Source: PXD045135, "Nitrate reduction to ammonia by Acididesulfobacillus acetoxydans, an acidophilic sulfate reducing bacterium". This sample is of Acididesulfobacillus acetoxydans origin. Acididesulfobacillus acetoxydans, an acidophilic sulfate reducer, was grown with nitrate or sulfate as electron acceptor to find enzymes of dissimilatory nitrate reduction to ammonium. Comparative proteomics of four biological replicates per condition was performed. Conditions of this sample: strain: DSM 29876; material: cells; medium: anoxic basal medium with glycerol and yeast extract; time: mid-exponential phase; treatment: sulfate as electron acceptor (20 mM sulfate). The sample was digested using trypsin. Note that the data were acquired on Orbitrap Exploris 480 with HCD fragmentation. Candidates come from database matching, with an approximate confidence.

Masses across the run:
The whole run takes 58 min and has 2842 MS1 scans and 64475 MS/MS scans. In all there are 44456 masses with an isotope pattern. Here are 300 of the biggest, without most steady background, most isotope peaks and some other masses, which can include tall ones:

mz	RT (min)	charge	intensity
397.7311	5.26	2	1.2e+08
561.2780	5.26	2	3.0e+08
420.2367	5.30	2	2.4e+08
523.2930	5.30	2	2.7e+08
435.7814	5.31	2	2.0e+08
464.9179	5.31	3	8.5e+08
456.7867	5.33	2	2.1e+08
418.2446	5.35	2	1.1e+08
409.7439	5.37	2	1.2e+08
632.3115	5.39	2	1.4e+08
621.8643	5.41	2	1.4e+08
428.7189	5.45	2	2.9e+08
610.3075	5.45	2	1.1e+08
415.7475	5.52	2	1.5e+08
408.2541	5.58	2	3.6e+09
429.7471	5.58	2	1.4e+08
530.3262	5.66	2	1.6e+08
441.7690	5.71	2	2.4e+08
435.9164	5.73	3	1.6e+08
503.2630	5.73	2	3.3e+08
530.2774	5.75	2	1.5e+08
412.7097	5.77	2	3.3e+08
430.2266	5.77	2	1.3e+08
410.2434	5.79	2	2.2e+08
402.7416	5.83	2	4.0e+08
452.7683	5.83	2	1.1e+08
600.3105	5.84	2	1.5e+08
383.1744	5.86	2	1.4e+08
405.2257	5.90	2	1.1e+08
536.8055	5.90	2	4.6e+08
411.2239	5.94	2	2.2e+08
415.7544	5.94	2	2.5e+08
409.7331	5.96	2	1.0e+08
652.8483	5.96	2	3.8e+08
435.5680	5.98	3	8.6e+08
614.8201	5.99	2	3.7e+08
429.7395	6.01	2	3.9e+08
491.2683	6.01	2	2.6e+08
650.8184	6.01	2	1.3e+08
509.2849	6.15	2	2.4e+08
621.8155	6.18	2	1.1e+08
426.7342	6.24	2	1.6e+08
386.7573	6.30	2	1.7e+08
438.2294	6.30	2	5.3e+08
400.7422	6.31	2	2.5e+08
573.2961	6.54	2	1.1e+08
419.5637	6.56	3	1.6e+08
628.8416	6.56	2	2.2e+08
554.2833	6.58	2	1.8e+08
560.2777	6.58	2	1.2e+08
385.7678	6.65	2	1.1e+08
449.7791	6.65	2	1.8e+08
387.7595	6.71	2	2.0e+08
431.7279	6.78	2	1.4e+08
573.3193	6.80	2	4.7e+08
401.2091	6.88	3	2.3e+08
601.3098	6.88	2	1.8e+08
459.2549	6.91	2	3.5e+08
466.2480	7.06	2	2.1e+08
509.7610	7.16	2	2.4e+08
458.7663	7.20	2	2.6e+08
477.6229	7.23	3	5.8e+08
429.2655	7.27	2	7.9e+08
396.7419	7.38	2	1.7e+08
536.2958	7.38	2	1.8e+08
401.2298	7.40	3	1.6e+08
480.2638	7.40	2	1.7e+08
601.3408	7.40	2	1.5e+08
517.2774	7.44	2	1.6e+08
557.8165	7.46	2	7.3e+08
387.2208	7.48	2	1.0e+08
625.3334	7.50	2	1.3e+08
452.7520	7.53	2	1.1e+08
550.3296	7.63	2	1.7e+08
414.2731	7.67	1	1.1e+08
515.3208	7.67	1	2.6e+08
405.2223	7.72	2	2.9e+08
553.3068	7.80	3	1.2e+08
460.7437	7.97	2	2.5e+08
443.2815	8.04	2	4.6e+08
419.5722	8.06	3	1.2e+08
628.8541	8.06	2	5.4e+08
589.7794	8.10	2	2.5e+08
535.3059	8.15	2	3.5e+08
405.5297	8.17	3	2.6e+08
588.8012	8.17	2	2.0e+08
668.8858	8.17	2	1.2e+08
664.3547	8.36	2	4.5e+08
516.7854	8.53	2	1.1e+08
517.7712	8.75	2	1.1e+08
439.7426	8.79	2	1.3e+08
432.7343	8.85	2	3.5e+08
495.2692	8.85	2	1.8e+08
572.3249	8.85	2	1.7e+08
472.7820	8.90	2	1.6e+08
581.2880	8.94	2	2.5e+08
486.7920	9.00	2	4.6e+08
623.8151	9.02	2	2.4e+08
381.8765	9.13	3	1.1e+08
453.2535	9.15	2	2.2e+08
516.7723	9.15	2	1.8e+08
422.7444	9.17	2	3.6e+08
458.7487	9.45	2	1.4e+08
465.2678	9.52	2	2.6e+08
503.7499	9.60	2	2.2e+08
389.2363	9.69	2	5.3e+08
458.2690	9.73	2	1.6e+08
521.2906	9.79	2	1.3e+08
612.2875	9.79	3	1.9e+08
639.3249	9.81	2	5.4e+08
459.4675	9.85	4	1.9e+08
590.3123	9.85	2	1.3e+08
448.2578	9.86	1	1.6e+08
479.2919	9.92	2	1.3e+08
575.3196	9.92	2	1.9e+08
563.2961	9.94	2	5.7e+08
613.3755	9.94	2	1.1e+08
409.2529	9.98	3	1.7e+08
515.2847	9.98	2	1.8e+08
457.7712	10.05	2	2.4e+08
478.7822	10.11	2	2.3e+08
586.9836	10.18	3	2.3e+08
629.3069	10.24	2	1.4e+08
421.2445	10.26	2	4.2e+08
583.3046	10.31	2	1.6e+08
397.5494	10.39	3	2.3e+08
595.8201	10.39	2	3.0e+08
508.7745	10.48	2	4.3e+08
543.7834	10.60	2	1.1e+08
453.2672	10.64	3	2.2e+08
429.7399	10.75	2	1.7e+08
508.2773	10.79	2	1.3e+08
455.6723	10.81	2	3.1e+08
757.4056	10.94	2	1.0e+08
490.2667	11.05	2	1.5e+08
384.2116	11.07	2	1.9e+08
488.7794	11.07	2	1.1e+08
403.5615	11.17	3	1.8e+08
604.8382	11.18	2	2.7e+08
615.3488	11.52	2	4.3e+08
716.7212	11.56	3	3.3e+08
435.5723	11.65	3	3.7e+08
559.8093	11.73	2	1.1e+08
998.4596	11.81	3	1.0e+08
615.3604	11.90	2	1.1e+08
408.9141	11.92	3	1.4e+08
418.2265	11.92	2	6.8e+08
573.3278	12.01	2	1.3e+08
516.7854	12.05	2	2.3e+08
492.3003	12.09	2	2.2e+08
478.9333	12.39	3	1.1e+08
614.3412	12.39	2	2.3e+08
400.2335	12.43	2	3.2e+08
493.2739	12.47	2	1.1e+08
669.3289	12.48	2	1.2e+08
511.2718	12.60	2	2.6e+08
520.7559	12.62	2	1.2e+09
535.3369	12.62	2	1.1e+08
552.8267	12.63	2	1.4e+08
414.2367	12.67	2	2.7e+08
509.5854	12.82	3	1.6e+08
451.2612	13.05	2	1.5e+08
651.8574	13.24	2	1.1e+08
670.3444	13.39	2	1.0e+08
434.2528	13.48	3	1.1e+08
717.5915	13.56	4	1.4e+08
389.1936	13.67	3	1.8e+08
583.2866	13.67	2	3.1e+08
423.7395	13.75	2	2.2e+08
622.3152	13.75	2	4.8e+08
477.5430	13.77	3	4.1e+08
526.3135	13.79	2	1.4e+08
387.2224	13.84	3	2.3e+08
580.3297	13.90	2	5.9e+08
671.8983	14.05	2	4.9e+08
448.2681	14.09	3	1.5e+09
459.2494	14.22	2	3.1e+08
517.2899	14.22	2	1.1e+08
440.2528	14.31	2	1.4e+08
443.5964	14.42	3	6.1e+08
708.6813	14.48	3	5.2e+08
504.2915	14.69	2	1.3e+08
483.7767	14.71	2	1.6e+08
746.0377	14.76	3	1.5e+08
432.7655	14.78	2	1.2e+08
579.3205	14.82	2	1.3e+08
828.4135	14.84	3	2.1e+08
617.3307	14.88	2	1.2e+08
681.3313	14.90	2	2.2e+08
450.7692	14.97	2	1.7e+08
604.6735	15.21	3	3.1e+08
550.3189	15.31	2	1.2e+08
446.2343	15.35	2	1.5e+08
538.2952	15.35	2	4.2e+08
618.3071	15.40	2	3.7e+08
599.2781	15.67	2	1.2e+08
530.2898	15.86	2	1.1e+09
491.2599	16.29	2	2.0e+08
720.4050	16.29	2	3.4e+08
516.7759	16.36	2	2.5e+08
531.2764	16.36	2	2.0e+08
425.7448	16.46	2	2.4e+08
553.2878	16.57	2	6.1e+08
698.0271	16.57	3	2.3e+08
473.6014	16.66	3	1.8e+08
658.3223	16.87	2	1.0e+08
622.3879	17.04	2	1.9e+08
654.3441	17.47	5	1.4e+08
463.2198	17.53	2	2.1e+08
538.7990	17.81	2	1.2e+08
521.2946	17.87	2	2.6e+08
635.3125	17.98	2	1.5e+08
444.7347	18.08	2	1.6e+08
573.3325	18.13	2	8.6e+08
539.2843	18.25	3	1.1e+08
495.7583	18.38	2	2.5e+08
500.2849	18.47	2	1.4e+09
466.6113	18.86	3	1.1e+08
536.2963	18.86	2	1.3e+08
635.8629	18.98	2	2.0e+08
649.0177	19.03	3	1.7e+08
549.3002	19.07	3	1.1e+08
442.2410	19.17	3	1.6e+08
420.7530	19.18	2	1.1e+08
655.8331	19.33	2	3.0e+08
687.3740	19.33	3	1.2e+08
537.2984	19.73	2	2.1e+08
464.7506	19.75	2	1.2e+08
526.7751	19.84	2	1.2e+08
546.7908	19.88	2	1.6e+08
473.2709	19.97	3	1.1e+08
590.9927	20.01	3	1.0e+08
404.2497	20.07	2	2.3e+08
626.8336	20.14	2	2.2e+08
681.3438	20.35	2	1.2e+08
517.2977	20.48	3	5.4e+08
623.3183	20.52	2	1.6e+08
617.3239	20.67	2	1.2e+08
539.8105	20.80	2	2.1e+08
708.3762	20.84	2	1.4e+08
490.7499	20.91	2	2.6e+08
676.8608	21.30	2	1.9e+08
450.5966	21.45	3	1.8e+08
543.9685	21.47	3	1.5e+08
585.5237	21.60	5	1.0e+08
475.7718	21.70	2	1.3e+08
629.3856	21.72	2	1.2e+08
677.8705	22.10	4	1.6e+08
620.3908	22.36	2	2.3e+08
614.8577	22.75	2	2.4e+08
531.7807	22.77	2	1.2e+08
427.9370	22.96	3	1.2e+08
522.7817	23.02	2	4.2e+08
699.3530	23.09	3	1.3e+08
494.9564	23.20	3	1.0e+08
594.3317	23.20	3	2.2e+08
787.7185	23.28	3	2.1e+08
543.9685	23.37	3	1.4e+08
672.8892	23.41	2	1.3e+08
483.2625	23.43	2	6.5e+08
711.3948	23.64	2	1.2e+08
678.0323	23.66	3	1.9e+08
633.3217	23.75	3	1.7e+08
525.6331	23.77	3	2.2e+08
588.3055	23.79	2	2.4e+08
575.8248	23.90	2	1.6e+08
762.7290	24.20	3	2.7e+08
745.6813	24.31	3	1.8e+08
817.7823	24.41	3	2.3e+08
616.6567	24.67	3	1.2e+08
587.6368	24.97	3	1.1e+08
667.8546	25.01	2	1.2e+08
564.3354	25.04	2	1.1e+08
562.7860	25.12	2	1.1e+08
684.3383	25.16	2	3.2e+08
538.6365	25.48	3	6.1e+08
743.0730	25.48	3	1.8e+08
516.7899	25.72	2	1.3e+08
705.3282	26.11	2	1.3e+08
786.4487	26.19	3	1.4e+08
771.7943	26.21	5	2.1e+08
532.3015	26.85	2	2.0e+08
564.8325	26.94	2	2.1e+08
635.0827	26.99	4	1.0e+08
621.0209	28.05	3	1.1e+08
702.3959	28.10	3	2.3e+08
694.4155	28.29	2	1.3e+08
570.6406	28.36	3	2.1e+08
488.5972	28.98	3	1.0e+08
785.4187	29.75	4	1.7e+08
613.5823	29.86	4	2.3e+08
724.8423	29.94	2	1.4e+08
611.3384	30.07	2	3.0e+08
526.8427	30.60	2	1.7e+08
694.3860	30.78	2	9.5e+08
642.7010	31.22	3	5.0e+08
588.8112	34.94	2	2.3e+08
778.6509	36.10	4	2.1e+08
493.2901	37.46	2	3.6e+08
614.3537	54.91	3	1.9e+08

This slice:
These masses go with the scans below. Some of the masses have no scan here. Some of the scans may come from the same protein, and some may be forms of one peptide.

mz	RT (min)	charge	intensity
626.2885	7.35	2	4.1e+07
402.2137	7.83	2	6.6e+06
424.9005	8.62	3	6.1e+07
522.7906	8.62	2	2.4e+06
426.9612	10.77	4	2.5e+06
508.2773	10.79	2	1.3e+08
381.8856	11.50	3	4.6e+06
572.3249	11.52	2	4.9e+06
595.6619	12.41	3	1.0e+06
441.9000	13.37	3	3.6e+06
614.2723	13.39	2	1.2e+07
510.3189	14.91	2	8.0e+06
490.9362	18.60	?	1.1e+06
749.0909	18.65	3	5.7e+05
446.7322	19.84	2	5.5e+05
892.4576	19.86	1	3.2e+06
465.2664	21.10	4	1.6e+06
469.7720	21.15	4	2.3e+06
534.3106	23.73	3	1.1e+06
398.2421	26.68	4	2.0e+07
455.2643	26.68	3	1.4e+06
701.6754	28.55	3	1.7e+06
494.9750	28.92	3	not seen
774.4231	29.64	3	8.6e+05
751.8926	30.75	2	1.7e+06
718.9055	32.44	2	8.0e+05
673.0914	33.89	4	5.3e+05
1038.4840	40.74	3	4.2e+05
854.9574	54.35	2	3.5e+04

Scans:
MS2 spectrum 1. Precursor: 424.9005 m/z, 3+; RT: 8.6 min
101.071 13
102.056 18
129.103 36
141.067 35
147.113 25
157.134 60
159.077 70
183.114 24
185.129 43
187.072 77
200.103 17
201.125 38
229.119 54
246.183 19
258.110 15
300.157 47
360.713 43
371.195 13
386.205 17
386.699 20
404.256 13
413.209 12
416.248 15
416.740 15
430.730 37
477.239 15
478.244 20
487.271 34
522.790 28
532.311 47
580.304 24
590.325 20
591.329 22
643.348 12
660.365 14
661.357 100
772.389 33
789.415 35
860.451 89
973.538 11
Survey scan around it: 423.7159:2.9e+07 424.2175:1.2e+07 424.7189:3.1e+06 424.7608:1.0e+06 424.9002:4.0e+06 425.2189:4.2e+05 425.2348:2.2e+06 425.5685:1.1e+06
Ions assigned:
* 147.113 = y1
* 404.256 = y3
* 532.311 = y5
* 661.357 = y6
* 789.415 = y7
* 860.451 = y8
* 430.730 = y8++
* 973.538 = y9
* 487.271 = y9++
* 522.790 = y10++
* 580.304 = y11++
* 229.119 = b2
* 300.157 = b3
* 129.103 = y1-H2O
* 643.348 = y6-H2O
* 772.389 = y7-NH3
* 386.205 = y7-H2O++
* 386.699 = y7-NH3++
* 201.125 = a2
* 157.134 = int(AL-CO)
* 159.077 = int(DA-CO)
* 185.129 = int(AL)
* 187.072 = int(DA)
* 200.103 = int(AQ)
* 258.110 = int(QE)
* 371.195 = int(DALA)
* 101.071 = imm Q
* 102.056 = imm E
Peptide matches:
1. LDALAQEGAKEK: firm
Source protein: Desulfoferrodoxin (DEACI_0924, A0A8S0WEM5)

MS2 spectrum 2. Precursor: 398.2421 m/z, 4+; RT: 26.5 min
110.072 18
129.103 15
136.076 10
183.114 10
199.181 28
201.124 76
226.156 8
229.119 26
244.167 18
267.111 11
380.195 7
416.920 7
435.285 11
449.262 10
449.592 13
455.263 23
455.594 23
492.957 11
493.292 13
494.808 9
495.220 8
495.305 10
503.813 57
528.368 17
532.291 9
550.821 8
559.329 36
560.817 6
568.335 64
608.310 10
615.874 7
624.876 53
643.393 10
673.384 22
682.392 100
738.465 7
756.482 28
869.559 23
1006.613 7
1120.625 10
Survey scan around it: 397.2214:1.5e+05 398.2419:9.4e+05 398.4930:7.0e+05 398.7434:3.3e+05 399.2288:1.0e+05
Ions assigned:
* 244.167 = y2
* 528.368 = y4
* 643.393 = y5
* 756.482 = y6
* 869.559 = y7
* 435.285 = y7++
* 1006.613 = y8
* 503.813 = y8++
* 568.335 = y9++
* 624.876 = y10++
* 416.920 = y10+++
* 682.392 = y11++
* 455.263 = y11+++
* 492.957 = y12+++
* 129.103 = y1-H2O
* 226.156 = y2-H2O
* 738.465 = y6-H2O
* 494.808 = y8-H2O++
* 495.305 = y8-NH3++
* 559.329 = y9-H2O++
* 615.874 = y10-H2O++
* 673.384 = y11-H2O++
* 199.181 = a2
* 201.124 = int(LD-CO)
* 229.119 = int(LD)
* 267.111 = int(EH)
* 380.195 = int(IEH)
* 495.220 = int(DIEH)
* 110.072 = imm H
* 455.594 = y11+++ isotope
* 493.292 = y12+++ isotope
Peptide matches:
1. ILDIEHLLDRKPK: firm
Source protein: ABC transporter (DEACI_4028, A0A8S0Y4S8)

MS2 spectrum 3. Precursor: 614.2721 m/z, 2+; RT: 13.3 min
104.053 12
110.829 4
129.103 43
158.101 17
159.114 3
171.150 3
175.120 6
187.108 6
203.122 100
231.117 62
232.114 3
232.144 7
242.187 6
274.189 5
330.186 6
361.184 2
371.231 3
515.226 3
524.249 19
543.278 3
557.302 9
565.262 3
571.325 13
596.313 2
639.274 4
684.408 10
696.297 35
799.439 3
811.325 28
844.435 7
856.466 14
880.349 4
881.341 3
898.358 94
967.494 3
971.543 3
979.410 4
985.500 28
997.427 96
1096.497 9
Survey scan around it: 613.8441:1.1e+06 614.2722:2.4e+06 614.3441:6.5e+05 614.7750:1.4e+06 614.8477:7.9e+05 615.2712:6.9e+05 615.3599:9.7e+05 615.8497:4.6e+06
Ions assigned:
* 175.120 = y1
* 232.144 = y2
* 361.184 = y3
* 524.249 = y4
* 639.274 = y5
* 696.297 = y6
* 811.325 = y7
* 898.358 = y8
* 997.427 = y9
* 1096.497 = y10
* 231.117 = b2
* 330.186 = b3
* 880.349 = y8-H2O
* 979.410 = y9-H2O
* 203.122 = a2
* 159.114 = int(VS-CO)
* 187.108 = int(VS)
* 104.053 = imm M
Peptide matches:
1. MVVSDGDYEGR: firm
Source protein: Sporulation stage V, protein R (DEACI_1902, A0A8S0W329)
Probably mixed in: LKEGDIPAEVR, charge 2, m/z 613.84; its peaks: b2 242.187, y2 274.189, b3 371.231, b5 543.278, y5 571.325, y6 684.408, y7 799.439, y9 985.500

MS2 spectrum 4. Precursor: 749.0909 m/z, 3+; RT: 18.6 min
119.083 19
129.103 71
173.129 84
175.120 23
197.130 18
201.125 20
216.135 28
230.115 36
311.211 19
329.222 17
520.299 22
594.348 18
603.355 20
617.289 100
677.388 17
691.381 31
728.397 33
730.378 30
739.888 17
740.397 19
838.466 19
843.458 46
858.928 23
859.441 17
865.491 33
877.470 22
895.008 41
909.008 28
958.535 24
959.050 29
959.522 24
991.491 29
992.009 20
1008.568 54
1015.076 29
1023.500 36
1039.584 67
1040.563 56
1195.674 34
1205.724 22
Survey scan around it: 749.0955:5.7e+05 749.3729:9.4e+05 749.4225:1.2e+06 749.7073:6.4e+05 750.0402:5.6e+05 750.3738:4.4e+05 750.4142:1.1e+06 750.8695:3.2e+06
Ions assigned:
* 175.120 = y1
* 728.397 = y6
* 1195.674 = y10
* 838.466 = y14++
* 895.008 = y15++
* 1008.568 = y17++
* 230.115 = b2
Peptide matches:
1. TQNIINTHKPEKLPDEVLR: good
Source protein: Trimethylamine methyltransferase MttB (DEACI_1266, A0A8S0VWA2)

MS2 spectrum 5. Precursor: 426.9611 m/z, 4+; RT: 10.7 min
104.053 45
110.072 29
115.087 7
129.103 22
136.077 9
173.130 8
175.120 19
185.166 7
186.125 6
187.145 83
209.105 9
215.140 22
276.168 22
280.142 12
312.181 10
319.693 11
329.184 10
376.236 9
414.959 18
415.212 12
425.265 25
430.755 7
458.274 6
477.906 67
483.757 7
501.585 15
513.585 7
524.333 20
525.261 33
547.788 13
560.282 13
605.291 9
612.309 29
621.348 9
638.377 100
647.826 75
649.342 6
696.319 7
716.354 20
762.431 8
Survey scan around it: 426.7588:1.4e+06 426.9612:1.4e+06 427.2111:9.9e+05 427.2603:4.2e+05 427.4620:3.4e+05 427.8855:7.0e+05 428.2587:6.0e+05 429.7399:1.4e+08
Ions assigned:
* 175.120 = y1
* 276.168 = y2
* 483.757 = y7++
* 547.788 = y8++
* 612.309 = y9++
* 647.826 = y10++
* 716.354 = y11++
* 477.906 = y11+++
* 501.585 = y12+++
* 525.261 = y13+++
* 209.105 = int(AH)
* 280.142 = int(AAH)
* 104.053 = imm M
* 110.072 = imm H
* 136.077 = imm Y
Peptide matches:
1. MAAHAEQIREYETR: firm
Source protein: Sporulation stage V, protein R (DEACI_1902, A0A8S0W329)

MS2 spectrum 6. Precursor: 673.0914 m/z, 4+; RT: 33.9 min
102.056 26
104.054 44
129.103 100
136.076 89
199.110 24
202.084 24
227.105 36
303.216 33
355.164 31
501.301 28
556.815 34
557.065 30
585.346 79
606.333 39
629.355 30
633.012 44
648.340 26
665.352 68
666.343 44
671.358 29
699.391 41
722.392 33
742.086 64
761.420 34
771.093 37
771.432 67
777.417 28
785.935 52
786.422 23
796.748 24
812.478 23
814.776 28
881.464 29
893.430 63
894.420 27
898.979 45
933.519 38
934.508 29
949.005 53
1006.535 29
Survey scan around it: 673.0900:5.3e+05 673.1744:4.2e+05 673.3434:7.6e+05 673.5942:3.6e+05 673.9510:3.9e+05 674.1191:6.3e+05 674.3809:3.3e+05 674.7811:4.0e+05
Ions assigned:
* 303.216 = y2
* 585.346 = y5
* 699.391 = y6
* 812.478 = y7
* 665.352 = y11++
* 785.935 = y13++
* 898.979 = y15++
* 648.340 = b6
* 893.430 = b8
* 129.103 = y1-H2O
* 777.417 = y13-NH3++
* 355.164 = int(PEQ)
* 102.056 = imm E
* 104.054 = imm M
* 136.076 = imm Y
Peptide matches:
1. YKGLGEMNPEQLWETTLNPANRK: good
Source protein: DNA topoisomerase (ATP-hydrolyzing) (DEACI_2839, A0A8S0WH31)

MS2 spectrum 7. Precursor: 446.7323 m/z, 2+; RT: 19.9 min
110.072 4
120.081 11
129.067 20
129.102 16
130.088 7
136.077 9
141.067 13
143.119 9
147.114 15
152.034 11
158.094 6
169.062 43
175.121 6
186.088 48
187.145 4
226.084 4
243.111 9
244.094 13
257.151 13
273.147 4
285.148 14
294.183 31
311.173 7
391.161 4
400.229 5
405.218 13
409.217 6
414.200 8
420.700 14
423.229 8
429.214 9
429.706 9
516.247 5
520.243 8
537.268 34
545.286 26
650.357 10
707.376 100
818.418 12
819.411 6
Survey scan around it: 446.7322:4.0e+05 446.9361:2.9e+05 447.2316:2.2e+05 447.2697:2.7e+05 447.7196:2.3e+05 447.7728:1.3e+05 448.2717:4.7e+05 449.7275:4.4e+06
Ions assigned:
* 147.114 = y1
* 294.183 = y2
* 423.229 = y3
* 537.268 = y4
* 650.357 = y5
* 707.376 = y6
* 186.088 = b2
* 243.111 = b3
* 129.102 = y1-H2O
* 130.088 = y1-NH3
* 405.218 = y3-H2O
* 520.243 = y4-NH3
* 818.418 = y7-NH3
* 409.217 = y7-H2O++
* 169.062 = b2-NH3
* 226.084 = b3-NH3
* 158.094 = a2
* 244.094 = int(NE)
* 391.161 = int(NEF)
* 414.200 = int(GINE)
* 120.081 = imm F
Peptide matches:
1. GQGINEFK: firm
Source protein: Sec-independent protein translocase protein TatA (tatA, A0A8S0W3J7)

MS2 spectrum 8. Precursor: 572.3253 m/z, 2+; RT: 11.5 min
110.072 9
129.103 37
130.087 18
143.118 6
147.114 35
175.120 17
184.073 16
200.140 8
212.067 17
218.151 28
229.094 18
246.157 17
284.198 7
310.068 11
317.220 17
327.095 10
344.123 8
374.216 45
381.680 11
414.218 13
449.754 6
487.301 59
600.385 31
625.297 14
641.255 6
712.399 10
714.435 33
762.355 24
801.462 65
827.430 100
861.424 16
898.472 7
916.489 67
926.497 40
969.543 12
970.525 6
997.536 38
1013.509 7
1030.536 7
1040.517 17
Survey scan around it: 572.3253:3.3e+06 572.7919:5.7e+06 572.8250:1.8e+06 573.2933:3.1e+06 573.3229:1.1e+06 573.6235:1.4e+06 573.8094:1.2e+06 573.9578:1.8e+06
Ions assigned:
* 147.114 = y1
* 218.151 = y2
* 317.220 = y3
* 712.399 = b6
* 827.430 = b7
* 414.218 = b7++
* 926.497 = b8
* 997.536 = b9
* 129.103 = y1-H2O
* 130.087 = y1-NH3
* 200.140 = y2-H2O
* 969.543 = a9
Peptide matches:
1. IAREIEDVAK: firm
Source protein: Sporulation stage V, protein R (DEACI_1902, A0A8S0W329)
Probably mixed in: NNDSNLIQAR, charge 2, m/z 572.79; its peaks: y1 175.120, b2 229.094, y2 246.157, b3 344.123, y3 374.216, y4 487.301, y5 600.385, y7 801.462, y8 916.489, y9 1030.536

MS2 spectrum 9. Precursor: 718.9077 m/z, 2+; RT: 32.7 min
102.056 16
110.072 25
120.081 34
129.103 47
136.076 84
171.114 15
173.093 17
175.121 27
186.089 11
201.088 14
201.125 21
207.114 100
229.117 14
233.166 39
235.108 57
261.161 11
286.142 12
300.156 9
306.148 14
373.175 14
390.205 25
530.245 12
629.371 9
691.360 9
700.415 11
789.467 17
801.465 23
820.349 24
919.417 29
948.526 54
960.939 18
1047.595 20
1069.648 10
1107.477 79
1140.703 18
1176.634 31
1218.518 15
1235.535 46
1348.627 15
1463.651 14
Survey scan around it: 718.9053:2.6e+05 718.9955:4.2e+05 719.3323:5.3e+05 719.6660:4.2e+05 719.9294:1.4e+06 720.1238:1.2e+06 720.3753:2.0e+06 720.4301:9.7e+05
Ions assigned:
* 175.121 = y1
* 629.371 = y5
* 700.415 = y6
* 801.465 = y7
* 948.526 = y8
* 1047.595 = y9
* 1176.634 = y10
* 261.161 = b2
* 390.205 = b3
* 233.166 = a2
* 102.056 = imm E
* 120.081 = imm F
Peptide matches:
1. FIEVFTANQVLR: good
Source protein: Desulfoferrodoxin (DEACI_0924, A0A8S0WEM5)

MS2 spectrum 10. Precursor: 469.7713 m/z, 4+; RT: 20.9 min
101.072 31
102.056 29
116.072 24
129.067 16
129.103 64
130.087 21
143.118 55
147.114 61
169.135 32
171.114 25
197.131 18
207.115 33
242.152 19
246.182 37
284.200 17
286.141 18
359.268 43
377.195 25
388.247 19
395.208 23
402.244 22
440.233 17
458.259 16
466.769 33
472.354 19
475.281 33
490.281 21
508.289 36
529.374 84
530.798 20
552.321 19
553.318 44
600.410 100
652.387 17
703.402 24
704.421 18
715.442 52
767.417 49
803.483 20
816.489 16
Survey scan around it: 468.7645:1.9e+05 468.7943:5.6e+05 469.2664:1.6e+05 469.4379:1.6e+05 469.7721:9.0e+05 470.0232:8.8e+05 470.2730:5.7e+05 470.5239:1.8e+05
Ions assigned:
* 147.114 = y1
* 246.182 = y2
* 359.268 = y3
* 472.354 = y4
* 529.374 = y5
* 600.410 = y6
* 715.442 = y7
* 816.489 = y8
* 395.208 = b3
* 508.289 = b4
* 704.421 = b6
* 803.483 = b7
* 402.244 = b7++
* 466.769 = b8++
* 530.798 = b9++
* 129.103 = y1-H2O
* 130.087 = y1-NH3
* 377.195 = b3-H2O
* 490.281 = b4-H2O
* 458.259 = b8-NH3++
* 102.056 = a1
* 129.067 = int(AG)
* 143.118 = int(GL-CO)
* 169.135 = int(PV-CO)
* 171.114 = int(GL)
* 197.131 = int(PV)
* 242.152 = int(AGL)
* 284.200 = int(GLL)
* 101.072 = imm Q
Peptide matches:
1. EKHIPVVEQTDAGLLVK: firm
Source protein: Desulfoferrodoxin (DEACI_0924, A0A8S0WEM5)

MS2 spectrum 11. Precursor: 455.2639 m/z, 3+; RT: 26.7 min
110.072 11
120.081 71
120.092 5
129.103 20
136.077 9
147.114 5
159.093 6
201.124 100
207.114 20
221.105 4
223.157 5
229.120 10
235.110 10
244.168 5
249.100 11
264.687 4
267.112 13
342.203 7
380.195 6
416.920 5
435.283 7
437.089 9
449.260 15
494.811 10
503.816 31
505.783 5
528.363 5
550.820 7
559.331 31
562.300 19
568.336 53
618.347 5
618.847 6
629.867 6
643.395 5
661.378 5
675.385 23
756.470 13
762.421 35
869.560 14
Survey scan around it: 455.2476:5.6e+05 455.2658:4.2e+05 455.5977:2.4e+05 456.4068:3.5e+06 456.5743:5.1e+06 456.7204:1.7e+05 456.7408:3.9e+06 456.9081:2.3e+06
Compared with scan 2, the neutral mass is about 226.17 Da lighter. The two peak together, so the shorter may have broken off the longer in the ion source. Recurring here: that scan's y4, y5, y6, y7, y7++, y8++, y9++ and y10+++.
Ions assigned:
* 147.114 = y1
* 244.168 = y2
* 528.363 = y4
* 264.687 = y4++
* 643.395 = y5
* 756.470 = y6
* 869.560 = y7
* 435.283 = y7++
* 503.816 = y8++
* 568.336 = y9++
* 416.920 = y10+++
* 229.120 = b2
* 129.103 = y1-H2O
* 494.811 = y8-H2O++
* 559.331 = y9-H2O++
* 201.124 = a2
* 449.260 = parent-H2O+++
* 249.100 = int(EH-H2O)
* 267.112 = int(EH)
* 342.203 = int(LLD)
* 380.195 = int(IEH)
* 110.072 = imm H
Peptide matches:
1. DIEHLLDRKPK: firm
Source protein: ABC transporter (DEACI_4028, A0A8S0Y4S8)

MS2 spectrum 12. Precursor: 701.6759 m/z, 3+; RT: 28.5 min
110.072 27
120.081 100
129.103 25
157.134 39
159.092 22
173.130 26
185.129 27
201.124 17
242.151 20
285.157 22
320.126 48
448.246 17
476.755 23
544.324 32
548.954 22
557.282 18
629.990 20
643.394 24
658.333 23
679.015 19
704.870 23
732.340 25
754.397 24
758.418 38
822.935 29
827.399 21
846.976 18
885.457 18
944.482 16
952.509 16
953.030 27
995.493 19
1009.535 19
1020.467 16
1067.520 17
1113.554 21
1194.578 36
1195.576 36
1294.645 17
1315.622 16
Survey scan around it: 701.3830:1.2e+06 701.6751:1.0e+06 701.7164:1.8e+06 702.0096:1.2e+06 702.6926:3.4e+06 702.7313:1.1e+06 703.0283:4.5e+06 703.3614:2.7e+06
Ions assigned:
* 658.333 = y5
* 885.457 = y7
* 1113.554 = y9
* 557.282 = y9++
* 1315.622 = y11
* 320.126 = b3
* 129.103 = y1-H2O
* 754.397 = y6-NH3
* 827.399 = y14-NH3++
* 110.072 = imm H
* 120.081 = imm F
Peptide matches:
1. DGFIQQVDSPMNLYNHPK: good
Source protein: ABC transporter (DEACI_4028, A0A8S0Y4S8)

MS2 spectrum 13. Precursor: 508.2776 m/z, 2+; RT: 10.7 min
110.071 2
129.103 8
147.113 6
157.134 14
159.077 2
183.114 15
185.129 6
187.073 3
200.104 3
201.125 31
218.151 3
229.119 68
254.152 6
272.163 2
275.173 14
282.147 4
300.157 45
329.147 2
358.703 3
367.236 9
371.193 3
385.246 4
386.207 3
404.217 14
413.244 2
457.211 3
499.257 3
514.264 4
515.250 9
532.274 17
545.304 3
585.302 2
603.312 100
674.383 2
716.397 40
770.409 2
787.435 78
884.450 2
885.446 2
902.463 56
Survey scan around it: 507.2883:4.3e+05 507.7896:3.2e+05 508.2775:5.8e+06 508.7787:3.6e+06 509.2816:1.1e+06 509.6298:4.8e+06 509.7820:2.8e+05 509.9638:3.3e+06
Against scan 1, the neutral mass is about 257.14 Da lighter. Shared peaks include that scan's b2, b3 and y1. Shifted by that mass: scan 1's y5 to 275.173 (y3 here), y6 to 404.217 (y4 here), y7 to 532.274 (y5 here), y8 to 603.312 (y6 here), y9 to 716.397 (y7 here).
Ions assigned:
* 147.113 = y1
* 218.151 = y2
* 275.173 = y3
* 404.217 = y4
* 532.274 = y5
* 603.312 = y6
* 716.397 = y7
* 358.703 = y7++
* 787.435 = y8
* 902.463 = y9
* 229.119 = b2
* 300.157 = b3
* 413.244 = b4
* 129.103 = y1-H2O
* 386.207 = y4-H2O
* 514.264 = y5-H2O
* 515.250 = y5-NH3
* 585.302 = y6-H2O
* 770.409 = y8-NH3
* 884.450 = y9-H2O
* 282.147 = b3-H2O
* 201.125 = a2
* 272.163 = a3
* 385.246 = a4
* 157.134 = int(AL-CO)
* 159.077 = int(DA-CO)
* 185.129 = int(AL)
* 187.073 = int(DA)
* 200.104 = int(AQ)
* 329.147 = int(AQE)
* 371.193 = int(DALA)
* 885.446 = y9-H2O isotope
Peptide matches:
1. LDALAQEGAK: firm
Source protein: Desulfoferrodoxin (DEACI_0924, A0A8S0WEM5)

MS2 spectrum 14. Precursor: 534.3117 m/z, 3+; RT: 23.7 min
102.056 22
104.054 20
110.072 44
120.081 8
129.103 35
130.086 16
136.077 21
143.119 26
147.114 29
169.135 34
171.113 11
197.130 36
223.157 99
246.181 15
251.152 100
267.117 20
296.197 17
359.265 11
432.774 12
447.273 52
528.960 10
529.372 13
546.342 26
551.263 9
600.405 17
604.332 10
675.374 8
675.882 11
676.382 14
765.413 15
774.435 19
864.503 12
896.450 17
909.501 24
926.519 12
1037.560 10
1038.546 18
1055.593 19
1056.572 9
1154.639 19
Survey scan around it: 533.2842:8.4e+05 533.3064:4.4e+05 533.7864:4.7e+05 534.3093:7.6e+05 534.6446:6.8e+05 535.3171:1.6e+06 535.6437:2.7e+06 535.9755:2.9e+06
Compared with scan 10, the neutral mass is about 275.14 Da lighter. Shared peaks include that scan's y1, y2, y3, y5 and y6.
Ions assigned:
* 147.114 = y1
* 246.181 = y2
* 359.265 = y3
* 529.372 = y5
* 600.405 = y6
* 926.519 = y9
* 1055.593 = y10
* 1154.639 = y11
* 675.882 = y13++
* 251.152 = b2
* 447.273 = b4
* 546.342 = b5
* 675.374 = b6
* 129.103 = y1-H2O
* 130.086 = y1-NH3
* 909.501 = y9-NH3
* 1037.560 = y10-H2O
* 1038.546 = y10-NH3
* 223.157 = a2
* 143.119 = int(GL-CO)
* 169.135 = int(PV-CO)
* 171.113 = int(GL)
* 197.130 = int(PV)
* 296.197 = int(PVV)
* 102.056 = imm E
* 110.072 = imm H
* 676.382 = y13++ isotope
Peptide matches:
1. HIPVVEQT(-18.01)DAGLLVK: tentative
2. HIPVVEQTD(-18.01)AGLLVK: speculative
Source protein: Desulfoferrodoxin (DEACI_0924, A0A8S0WEM5)

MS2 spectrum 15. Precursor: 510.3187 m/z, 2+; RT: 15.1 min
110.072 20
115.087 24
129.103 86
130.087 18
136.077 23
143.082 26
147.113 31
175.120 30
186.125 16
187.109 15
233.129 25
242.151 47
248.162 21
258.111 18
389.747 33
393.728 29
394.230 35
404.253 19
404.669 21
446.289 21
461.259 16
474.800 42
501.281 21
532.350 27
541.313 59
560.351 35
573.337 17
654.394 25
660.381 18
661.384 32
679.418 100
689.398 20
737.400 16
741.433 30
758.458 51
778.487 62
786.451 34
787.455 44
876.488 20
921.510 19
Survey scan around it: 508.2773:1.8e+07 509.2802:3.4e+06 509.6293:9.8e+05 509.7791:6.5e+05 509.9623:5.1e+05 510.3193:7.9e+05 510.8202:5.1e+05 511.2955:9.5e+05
Ions assigned:
* 147.113 = y1
* 248.162 = y2
* 404.253 = y4
* 532.350 = y5
* 679.418 = y6
* 778.487 = y7
* 389.747 = y7++
* 446.289 = y8++
* 474.800 = y9++
* 242.151 = b3
* 129.103 = y1-H2O
* 130.087 = y1-NH3
Peptide matches:
1. AGLVFKGVTK: firm
Source protein: ABC transporter (DEACI_4028, A0A8S0Y4S8)
Probably mixed in: RLAAELSPEGLSKR, charge 3, m/z 509.63; its peaks: y1 175.120, b5 541.313, y5 560.351, b6 654.394, y6 689.398, b7 741.433, y7 786.451

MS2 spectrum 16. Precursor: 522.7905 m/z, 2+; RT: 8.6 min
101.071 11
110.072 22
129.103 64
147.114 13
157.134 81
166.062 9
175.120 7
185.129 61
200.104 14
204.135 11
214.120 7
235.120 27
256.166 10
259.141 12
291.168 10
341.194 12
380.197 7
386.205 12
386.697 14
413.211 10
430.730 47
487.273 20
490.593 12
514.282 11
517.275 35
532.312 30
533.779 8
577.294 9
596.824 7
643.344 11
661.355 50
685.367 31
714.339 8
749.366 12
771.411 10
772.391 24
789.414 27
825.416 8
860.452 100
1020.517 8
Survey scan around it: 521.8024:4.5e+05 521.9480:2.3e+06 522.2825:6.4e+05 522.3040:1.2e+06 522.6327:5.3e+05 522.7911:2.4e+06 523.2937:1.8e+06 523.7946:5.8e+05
Against scan 1, this peptide measures about 228.11 Da lighter. The two peak together, so the shorter may have broken off the longer in the ion source. The peaks in common include that scan's y1, y5, y6, y7, y8, y8++ and y9++.
Ions assigned:
* 147.114 = y1
* 532.312 = y5
* 661.355 = y6
* 789.414 = y7
* 860.452 = y8
* 430.730 = y8++
* 487.273 = y9++
* 185.129 = b2
* 256.166 = b3
* 129.103 = y1-H2O
* 643.344 = y6-H2O
* 771.411 = y7-H2O
* 772.391 = y7-NH3
* 386.205 = y7-H2O++
* 386.697 = y7-NH3++
* 157.134 = a2
* 514.282 = parent-NH3++
* 200.104 = int(AQ)
* 101.071 = imm Q
Peptide matches:
1. ALAQEGAKEK: firm
Source protein: Desulfoferrodoxin (DEACI_0924, A0A8S0WEM5)

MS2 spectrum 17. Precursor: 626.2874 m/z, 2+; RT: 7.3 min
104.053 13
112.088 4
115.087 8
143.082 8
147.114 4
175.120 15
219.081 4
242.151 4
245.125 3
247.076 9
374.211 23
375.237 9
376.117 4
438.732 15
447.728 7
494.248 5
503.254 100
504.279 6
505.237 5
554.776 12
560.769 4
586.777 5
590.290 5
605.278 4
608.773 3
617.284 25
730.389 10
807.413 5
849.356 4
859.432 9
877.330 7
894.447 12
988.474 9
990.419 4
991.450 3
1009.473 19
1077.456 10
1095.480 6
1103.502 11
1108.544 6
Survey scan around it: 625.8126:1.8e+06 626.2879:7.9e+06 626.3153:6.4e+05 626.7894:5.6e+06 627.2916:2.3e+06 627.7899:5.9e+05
Ions assigned:
* 175.120 = y1
* 375.237 = y3
* 504.279 = y4
* 374.211 = y6++
* 438.732 = y7++
* 503.254 = y8++
* 560.769 = y9++
* 247.076 = b2
* 376.117 = b3
* 990.419 = b8
* 1077.456 = b9
* 245.125 = y2-NH3
* 730.389 = y6-NH3
* 859.432 = y7-NH3
* 988.474 = y8-NH3
* 494.248 = y8-H2O++
* 1103.502 = y9-NH3
* 219.081 = a2
* 617.284 = parent-H2O++
* 104.053 = imm M
* 112.088 = imm R-NH3
Peptide matches:
1. MDEESRELSR: firm
Source protein: Sporulation stage V, protein R (DEACI_1902, A0A8S0W329)

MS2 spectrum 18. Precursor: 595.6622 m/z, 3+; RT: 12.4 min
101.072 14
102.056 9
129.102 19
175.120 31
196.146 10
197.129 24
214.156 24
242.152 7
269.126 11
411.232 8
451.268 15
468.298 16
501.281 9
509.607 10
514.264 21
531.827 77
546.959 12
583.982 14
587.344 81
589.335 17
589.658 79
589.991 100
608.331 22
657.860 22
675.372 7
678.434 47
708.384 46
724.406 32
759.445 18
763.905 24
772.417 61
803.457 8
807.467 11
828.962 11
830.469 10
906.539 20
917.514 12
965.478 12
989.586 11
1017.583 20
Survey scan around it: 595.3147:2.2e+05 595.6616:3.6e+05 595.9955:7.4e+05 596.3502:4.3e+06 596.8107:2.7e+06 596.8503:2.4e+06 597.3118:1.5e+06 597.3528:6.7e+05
Ions assigned:
* 501.281 = y9++
* 608.331 = y11++
* 657.860 = y12++
* 708.384 = y13++
* 772.417 = y14++
* 828.962 = y15++
* 242.152 = b2
* 129.102 = y1-H2O
* 763.905 = y14-NH3++
* 675.372 = b12-H2O++
* 101.072 = a1
* 214.156 = a2
* 589.658 = parent-H2O+++
* 589.991 = parent-NH3+++
* 102.056 = imm E
Peptide matches:
1. QIQTVVDRAEAREAAK: good
Source protein: Trimethylamine methyltransferase MttB (DEACI_1266, A0A8S0VWA2)
Probably mixed in: ERVEPLPPVR, charge 2, m/z 596.35; its peaks: y1 175.120, y4 468.298, b4 514.264, y6 678.434, b6 724.406, b9 1017.583

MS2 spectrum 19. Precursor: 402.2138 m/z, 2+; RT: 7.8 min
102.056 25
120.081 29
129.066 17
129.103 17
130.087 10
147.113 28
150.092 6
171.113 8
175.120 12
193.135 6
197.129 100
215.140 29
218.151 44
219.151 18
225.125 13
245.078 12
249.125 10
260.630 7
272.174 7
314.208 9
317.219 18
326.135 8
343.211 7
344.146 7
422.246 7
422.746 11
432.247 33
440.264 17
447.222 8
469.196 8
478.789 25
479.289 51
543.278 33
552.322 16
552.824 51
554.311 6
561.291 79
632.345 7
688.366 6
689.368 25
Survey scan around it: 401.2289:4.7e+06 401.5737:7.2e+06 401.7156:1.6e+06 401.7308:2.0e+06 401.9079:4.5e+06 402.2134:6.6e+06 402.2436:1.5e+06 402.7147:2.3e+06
Compared with scan 8, this peptide measures about 340.22 Da lighter. Recurring here: scan 8's y1, y2 and y3.
Ions assigned:
* 147.113 = y1
* 218.151 = y2
* 317.219 = y3
* 432.247 = y4
* 561.291 = y5
* 129.103 = y1-H2O
* 130.087 = y1-NH3
* 543.278 = y5-H2O
* 225.125 = b2-H2O
* 469.196 = b4-H2O
* 102.056 = a1
* 215.140 = a2
* 326.135 = int(EDV-H2O)
* 344.146 = int(EDV)
Peptide matches:
1. EIEDVAK: firm
Source protein: Sporulation stage V, protein R (DEACI_1902, A0A8S0W329)

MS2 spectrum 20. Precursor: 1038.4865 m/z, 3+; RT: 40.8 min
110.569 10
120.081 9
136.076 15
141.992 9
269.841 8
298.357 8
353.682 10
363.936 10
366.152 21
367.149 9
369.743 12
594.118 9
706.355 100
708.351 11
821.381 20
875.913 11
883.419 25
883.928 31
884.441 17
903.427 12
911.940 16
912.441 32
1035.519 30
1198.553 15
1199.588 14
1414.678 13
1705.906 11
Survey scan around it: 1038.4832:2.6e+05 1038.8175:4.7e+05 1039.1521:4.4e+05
Ions assigned:
* 706.355 = y6
* 353.682 = y6++
* 821.381 = y7
* 1035.519 = y9
* 883.419 = y16++
* 911.940 = y17++
* 366.152 = b3
* 903.427 = y17-NH3++
* 120.081 = imm F
* 136.076 = imm Y
* 883.928 = y16++ isotope
* 912.441 = y17++ isotope
Peptide matches:
1. SMFLEGSNVYYGPGPTNTYTLDPFTGER: good
Source protein: Trimethylamine methyltransferase MttB (DEACI_1266, A0A8S0VWA2)

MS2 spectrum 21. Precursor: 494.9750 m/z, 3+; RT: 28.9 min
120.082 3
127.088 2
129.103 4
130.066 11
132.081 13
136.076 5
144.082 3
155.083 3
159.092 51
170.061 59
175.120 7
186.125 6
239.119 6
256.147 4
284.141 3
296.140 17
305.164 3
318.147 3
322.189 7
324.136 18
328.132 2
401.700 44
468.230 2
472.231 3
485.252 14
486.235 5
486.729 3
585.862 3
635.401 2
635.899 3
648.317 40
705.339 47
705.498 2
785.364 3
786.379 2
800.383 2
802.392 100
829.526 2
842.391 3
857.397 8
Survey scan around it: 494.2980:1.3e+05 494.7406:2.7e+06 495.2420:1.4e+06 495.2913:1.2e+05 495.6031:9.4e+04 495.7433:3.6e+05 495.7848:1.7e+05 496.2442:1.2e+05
Ions assigned:
* 175.120 = y1
* 829.526 = y7
* 585.862 = y10++
* 635.401 = y11++
* 186.125 = a2
* 635.899 = y11++ isotope
Peptide matches:
1. NVVDILEGKLVKR: good
Source protein: Nucleotide-binding protein DEACI_0378 (DEACI_0378, A0A8S0VY17)
Probably mixed in: WPGYYFR, charge 2, m/z 494.74; its peaks: b2 284.141, y2 322.189, y3 485.252, y4 648.317, y5 705.339, y6 802.392

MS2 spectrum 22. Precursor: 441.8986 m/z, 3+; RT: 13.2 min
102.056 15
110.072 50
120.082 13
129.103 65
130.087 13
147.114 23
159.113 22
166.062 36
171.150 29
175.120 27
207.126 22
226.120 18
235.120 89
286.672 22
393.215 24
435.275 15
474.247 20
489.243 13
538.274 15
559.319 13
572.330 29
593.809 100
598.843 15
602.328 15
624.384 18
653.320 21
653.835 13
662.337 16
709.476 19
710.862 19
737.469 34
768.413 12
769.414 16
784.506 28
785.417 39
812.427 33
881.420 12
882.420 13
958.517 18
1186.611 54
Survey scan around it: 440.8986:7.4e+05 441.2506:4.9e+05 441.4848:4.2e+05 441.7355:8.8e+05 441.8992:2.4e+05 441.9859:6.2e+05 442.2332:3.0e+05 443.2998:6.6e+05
Ions assigned:
* 175.120 = y1
* 435.275 = y3
* 572.330 = y4
* 286.672 = y4++
* 958.517 = y7
* 1186.611 = y9
* 593.809 = y9++
* 235.120 = b2
* 207.126 = a2
* 662.337 = parent++
* 102.056 = imm E
* 110.072 = imm H
* 120.082 = imm F
Peptide matches:
1. HPMEEKHFIR: good
Source protein: Desulfoferrodoxin (DEACI_0924, A0A8S0WEM5)

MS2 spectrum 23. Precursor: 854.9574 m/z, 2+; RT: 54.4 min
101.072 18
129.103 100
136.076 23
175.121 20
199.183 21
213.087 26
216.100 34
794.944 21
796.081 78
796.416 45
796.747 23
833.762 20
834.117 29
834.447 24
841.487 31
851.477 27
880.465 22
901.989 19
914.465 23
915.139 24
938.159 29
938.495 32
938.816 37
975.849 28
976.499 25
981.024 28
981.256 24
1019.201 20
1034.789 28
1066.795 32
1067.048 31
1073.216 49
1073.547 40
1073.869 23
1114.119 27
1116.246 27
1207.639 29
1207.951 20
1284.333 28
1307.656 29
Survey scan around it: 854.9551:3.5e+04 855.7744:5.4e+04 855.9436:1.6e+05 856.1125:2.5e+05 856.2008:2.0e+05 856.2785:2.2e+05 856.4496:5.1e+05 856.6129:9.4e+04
Ions assigned: no assignments
Peptide matches: no confident match

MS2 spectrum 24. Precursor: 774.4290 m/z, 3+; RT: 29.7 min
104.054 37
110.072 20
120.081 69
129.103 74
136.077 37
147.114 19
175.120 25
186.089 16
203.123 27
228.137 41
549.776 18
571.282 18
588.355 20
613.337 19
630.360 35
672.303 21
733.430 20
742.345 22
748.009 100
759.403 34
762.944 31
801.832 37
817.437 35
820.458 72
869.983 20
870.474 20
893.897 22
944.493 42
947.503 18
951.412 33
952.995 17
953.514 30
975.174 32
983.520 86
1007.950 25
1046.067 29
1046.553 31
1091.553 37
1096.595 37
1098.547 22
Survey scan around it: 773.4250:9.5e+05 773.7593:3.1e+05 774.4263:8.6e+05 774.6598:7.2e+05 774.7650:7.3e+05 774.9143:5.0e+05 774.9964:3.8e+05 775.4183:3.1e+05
Ions assigned:
* 175.120 = y1
* 733.430 = y7
* 820.458 = y8
* 983.520 = y9
* 1096.595 = y10
* 588.355 = b5
* 613.337 = b11++
* 120.081 = imm F
* 136.077 = imm Y
Peptide matches:
1. FVKVNPQVQNALYSSTASLVR: good
Source protein: Sporulation integral membrane protein YtvI (DEACI_1767, A0A8S0W4P4)

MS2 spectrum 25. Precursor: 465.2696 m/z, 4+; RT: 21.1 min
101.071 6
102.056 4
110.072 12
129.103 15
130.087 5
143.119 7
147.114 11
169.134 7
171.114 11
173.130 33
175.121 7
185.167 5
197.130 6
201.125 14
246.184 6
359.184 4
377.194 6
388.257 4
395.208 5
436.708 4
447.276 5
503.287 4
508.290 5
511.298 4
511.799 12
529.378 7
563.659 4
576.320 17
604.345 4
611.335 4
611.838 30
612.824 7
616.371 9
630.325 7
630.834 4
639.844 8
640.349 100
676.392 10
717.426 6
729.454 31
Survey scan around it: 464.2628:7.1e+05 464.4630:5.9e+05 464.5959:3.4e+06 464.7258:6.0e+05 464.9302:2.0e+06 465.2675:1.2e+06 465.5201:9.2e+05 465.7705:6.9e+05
Ions assigned:
* 147.114 = y1
* 246.184 = y2
* 529.378 = y5
* 395.208 = b3
* 508.290 = b4
* 129.103 = y1-H2O
* 130.087 = y1-NH3
* 377.194 = b3-H2O
* 102.056 = a1
* 101.071 = imm Q
* 110.072 = imm H
Peptide matches:
1. EKHIPVVEQT(-18.01)DAGLLVK: speculative
2. EKHIPVVEQTD(-18.01)AGLLVK: speculative
3. EKHIPVVE(-18.01)QTDAGLLVK: speculative
Source protein: Desulfoferrodoxin (DEACI_0924, A0A8S0WEM5), if the peptide is right

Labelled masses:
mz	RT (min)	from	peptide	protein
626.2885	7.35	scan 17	MDEESRELSR	Sporulation stage V, protein R (A0A8S0W329)
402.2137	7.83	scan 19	EIEDVAK	Sporulation stage V, protein R (A0A8S0W329)
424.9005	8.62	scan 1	LDALAQEGAKEK	Desulfoferrodoxin (A0A8S0WEM5)
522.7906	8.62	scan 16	ALAQEGAKEK	Desulfoferrodoxin (A0A8S0WEM5)
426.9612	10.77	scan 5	MAAHAEQIREYETR	Sporulation stage V, protein R (A0A8S0W329)
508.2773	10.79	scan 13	LDALAQEGAK	Desulfoferrodoxin (A0A8S0WEM5)
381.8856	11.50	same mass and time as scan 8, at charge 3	IAREIEDVAK	Sporulation stage V, protein R (A0A8S0W329)
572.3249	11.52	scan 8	IAREIEDVAK	Sporulation stage V, protein R (A0A8S0W329)
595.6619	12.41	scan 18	QIQTVVDRAEAREAAK	Trimethylamine methyltransferase MttB (A0A8S0VWA2)
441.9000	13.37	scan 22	HPMEEKHFIR	Desulfoferrodoxin (A0A8S0WEM5)
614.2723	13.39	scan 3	MVVSDGDYEGR	Sporulation stage V, protein R (A0A8S0W329)
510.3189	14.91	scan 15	AGLVFKGVTK	ABC transporter (A0A8S0Y4S8)
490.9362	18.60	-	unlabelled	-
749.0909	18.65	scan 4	TQNIINTHKPEKLPDEVLR	Trimethylamine methyltransferase MttB (A0A8S0VWA2)
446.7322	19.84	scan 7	GQGINEFK	tatA
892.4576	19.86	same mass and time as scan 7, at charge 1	GQGINEFK	tatA
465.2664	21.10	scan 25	EKHIPVVEQT(-18.01)DAGLLVK (only a guess)	Desulfoferrodoxin (A0A8S0WEM5), if the peptide is right
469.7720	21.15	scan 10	EKHIPVVEQTDAGLLVK	Desulfoferrodoxin (A0A8S0WEM5)
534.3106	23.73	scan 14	HIPVVEQT(-18.01)DAGLLVK (site uncertain)	Desulfoferrodoxin (A0A8S0WEM5)
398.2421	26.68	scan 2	ILDIEHLLDRKPK	ABC transporter (A0A8S0Y4S8)
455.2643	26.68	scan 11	DIEHLLDRKPK	ABC transporter (A0A8S0Y4S8)
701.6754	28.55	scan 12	DGFIQQVDSPMNLYNHPK	ABC transporter (A0A8S0Y4S8)
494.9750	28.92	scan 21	NVVDILEGKLVKR	Nucleotide-binding protein DEACI_0378 (A0A8S0VY17)
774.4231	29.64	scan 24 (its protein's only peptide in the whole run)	FVKVNPQVQNALYSSTASLVR	Sporulation integral membrane protein YtvI (A0A8S0W4P4) (rests on one peptide)
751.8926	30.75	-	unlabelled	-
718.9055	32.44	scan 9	FIEVFTANQVLR	Desulfoferrodoxin (A0A8S0WEM5)
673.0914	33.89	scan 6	YKGLGEMNPEQLWETTLNPANRK	DNA topoisomerase (ATP-hydrolyzing) (A0A8S0WH31)
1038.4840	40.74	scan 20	SMFLEGSNVYYGPGPTNTYTLDPFTGER	Trimethylamine methyltransferase MttB (A0A8S0VWA2)
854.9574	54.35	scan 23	unlabelled	-

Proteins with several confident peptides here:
- Scans 1, 9, 10, 13, 14, 16 and 22: 7 peptides of Desulfoferrodoxin (DEACI_0924, A0A8S0WEM5). These scans cover residues 37-63 and 69-90 of its 126 residues. Scan 25 may belong here too.
- Scans 2, 11, 12 and 15: 4 peptides of ABC transporter (DEACI_4028, A0A8S0Y4S8). These scans cover residues 2-11, 120-132 and 209-226 of its 366 residues.
- Scans 3, 5, 8, 17 and 19: 5 peptides of Sporulation stage V, protein R (DEACI_1902, A0A8S0W329). These scans cover residues 1-20, 128-141 and 379-389 of its 456 residues.
- Scans 4, 18 and 20: 3 peptides of Trimethylamine methyltransferase MttB (DEACI_1266, A0A8S0VWA2). These scans cover residues 94-121 and 455-489 of its 493 residues.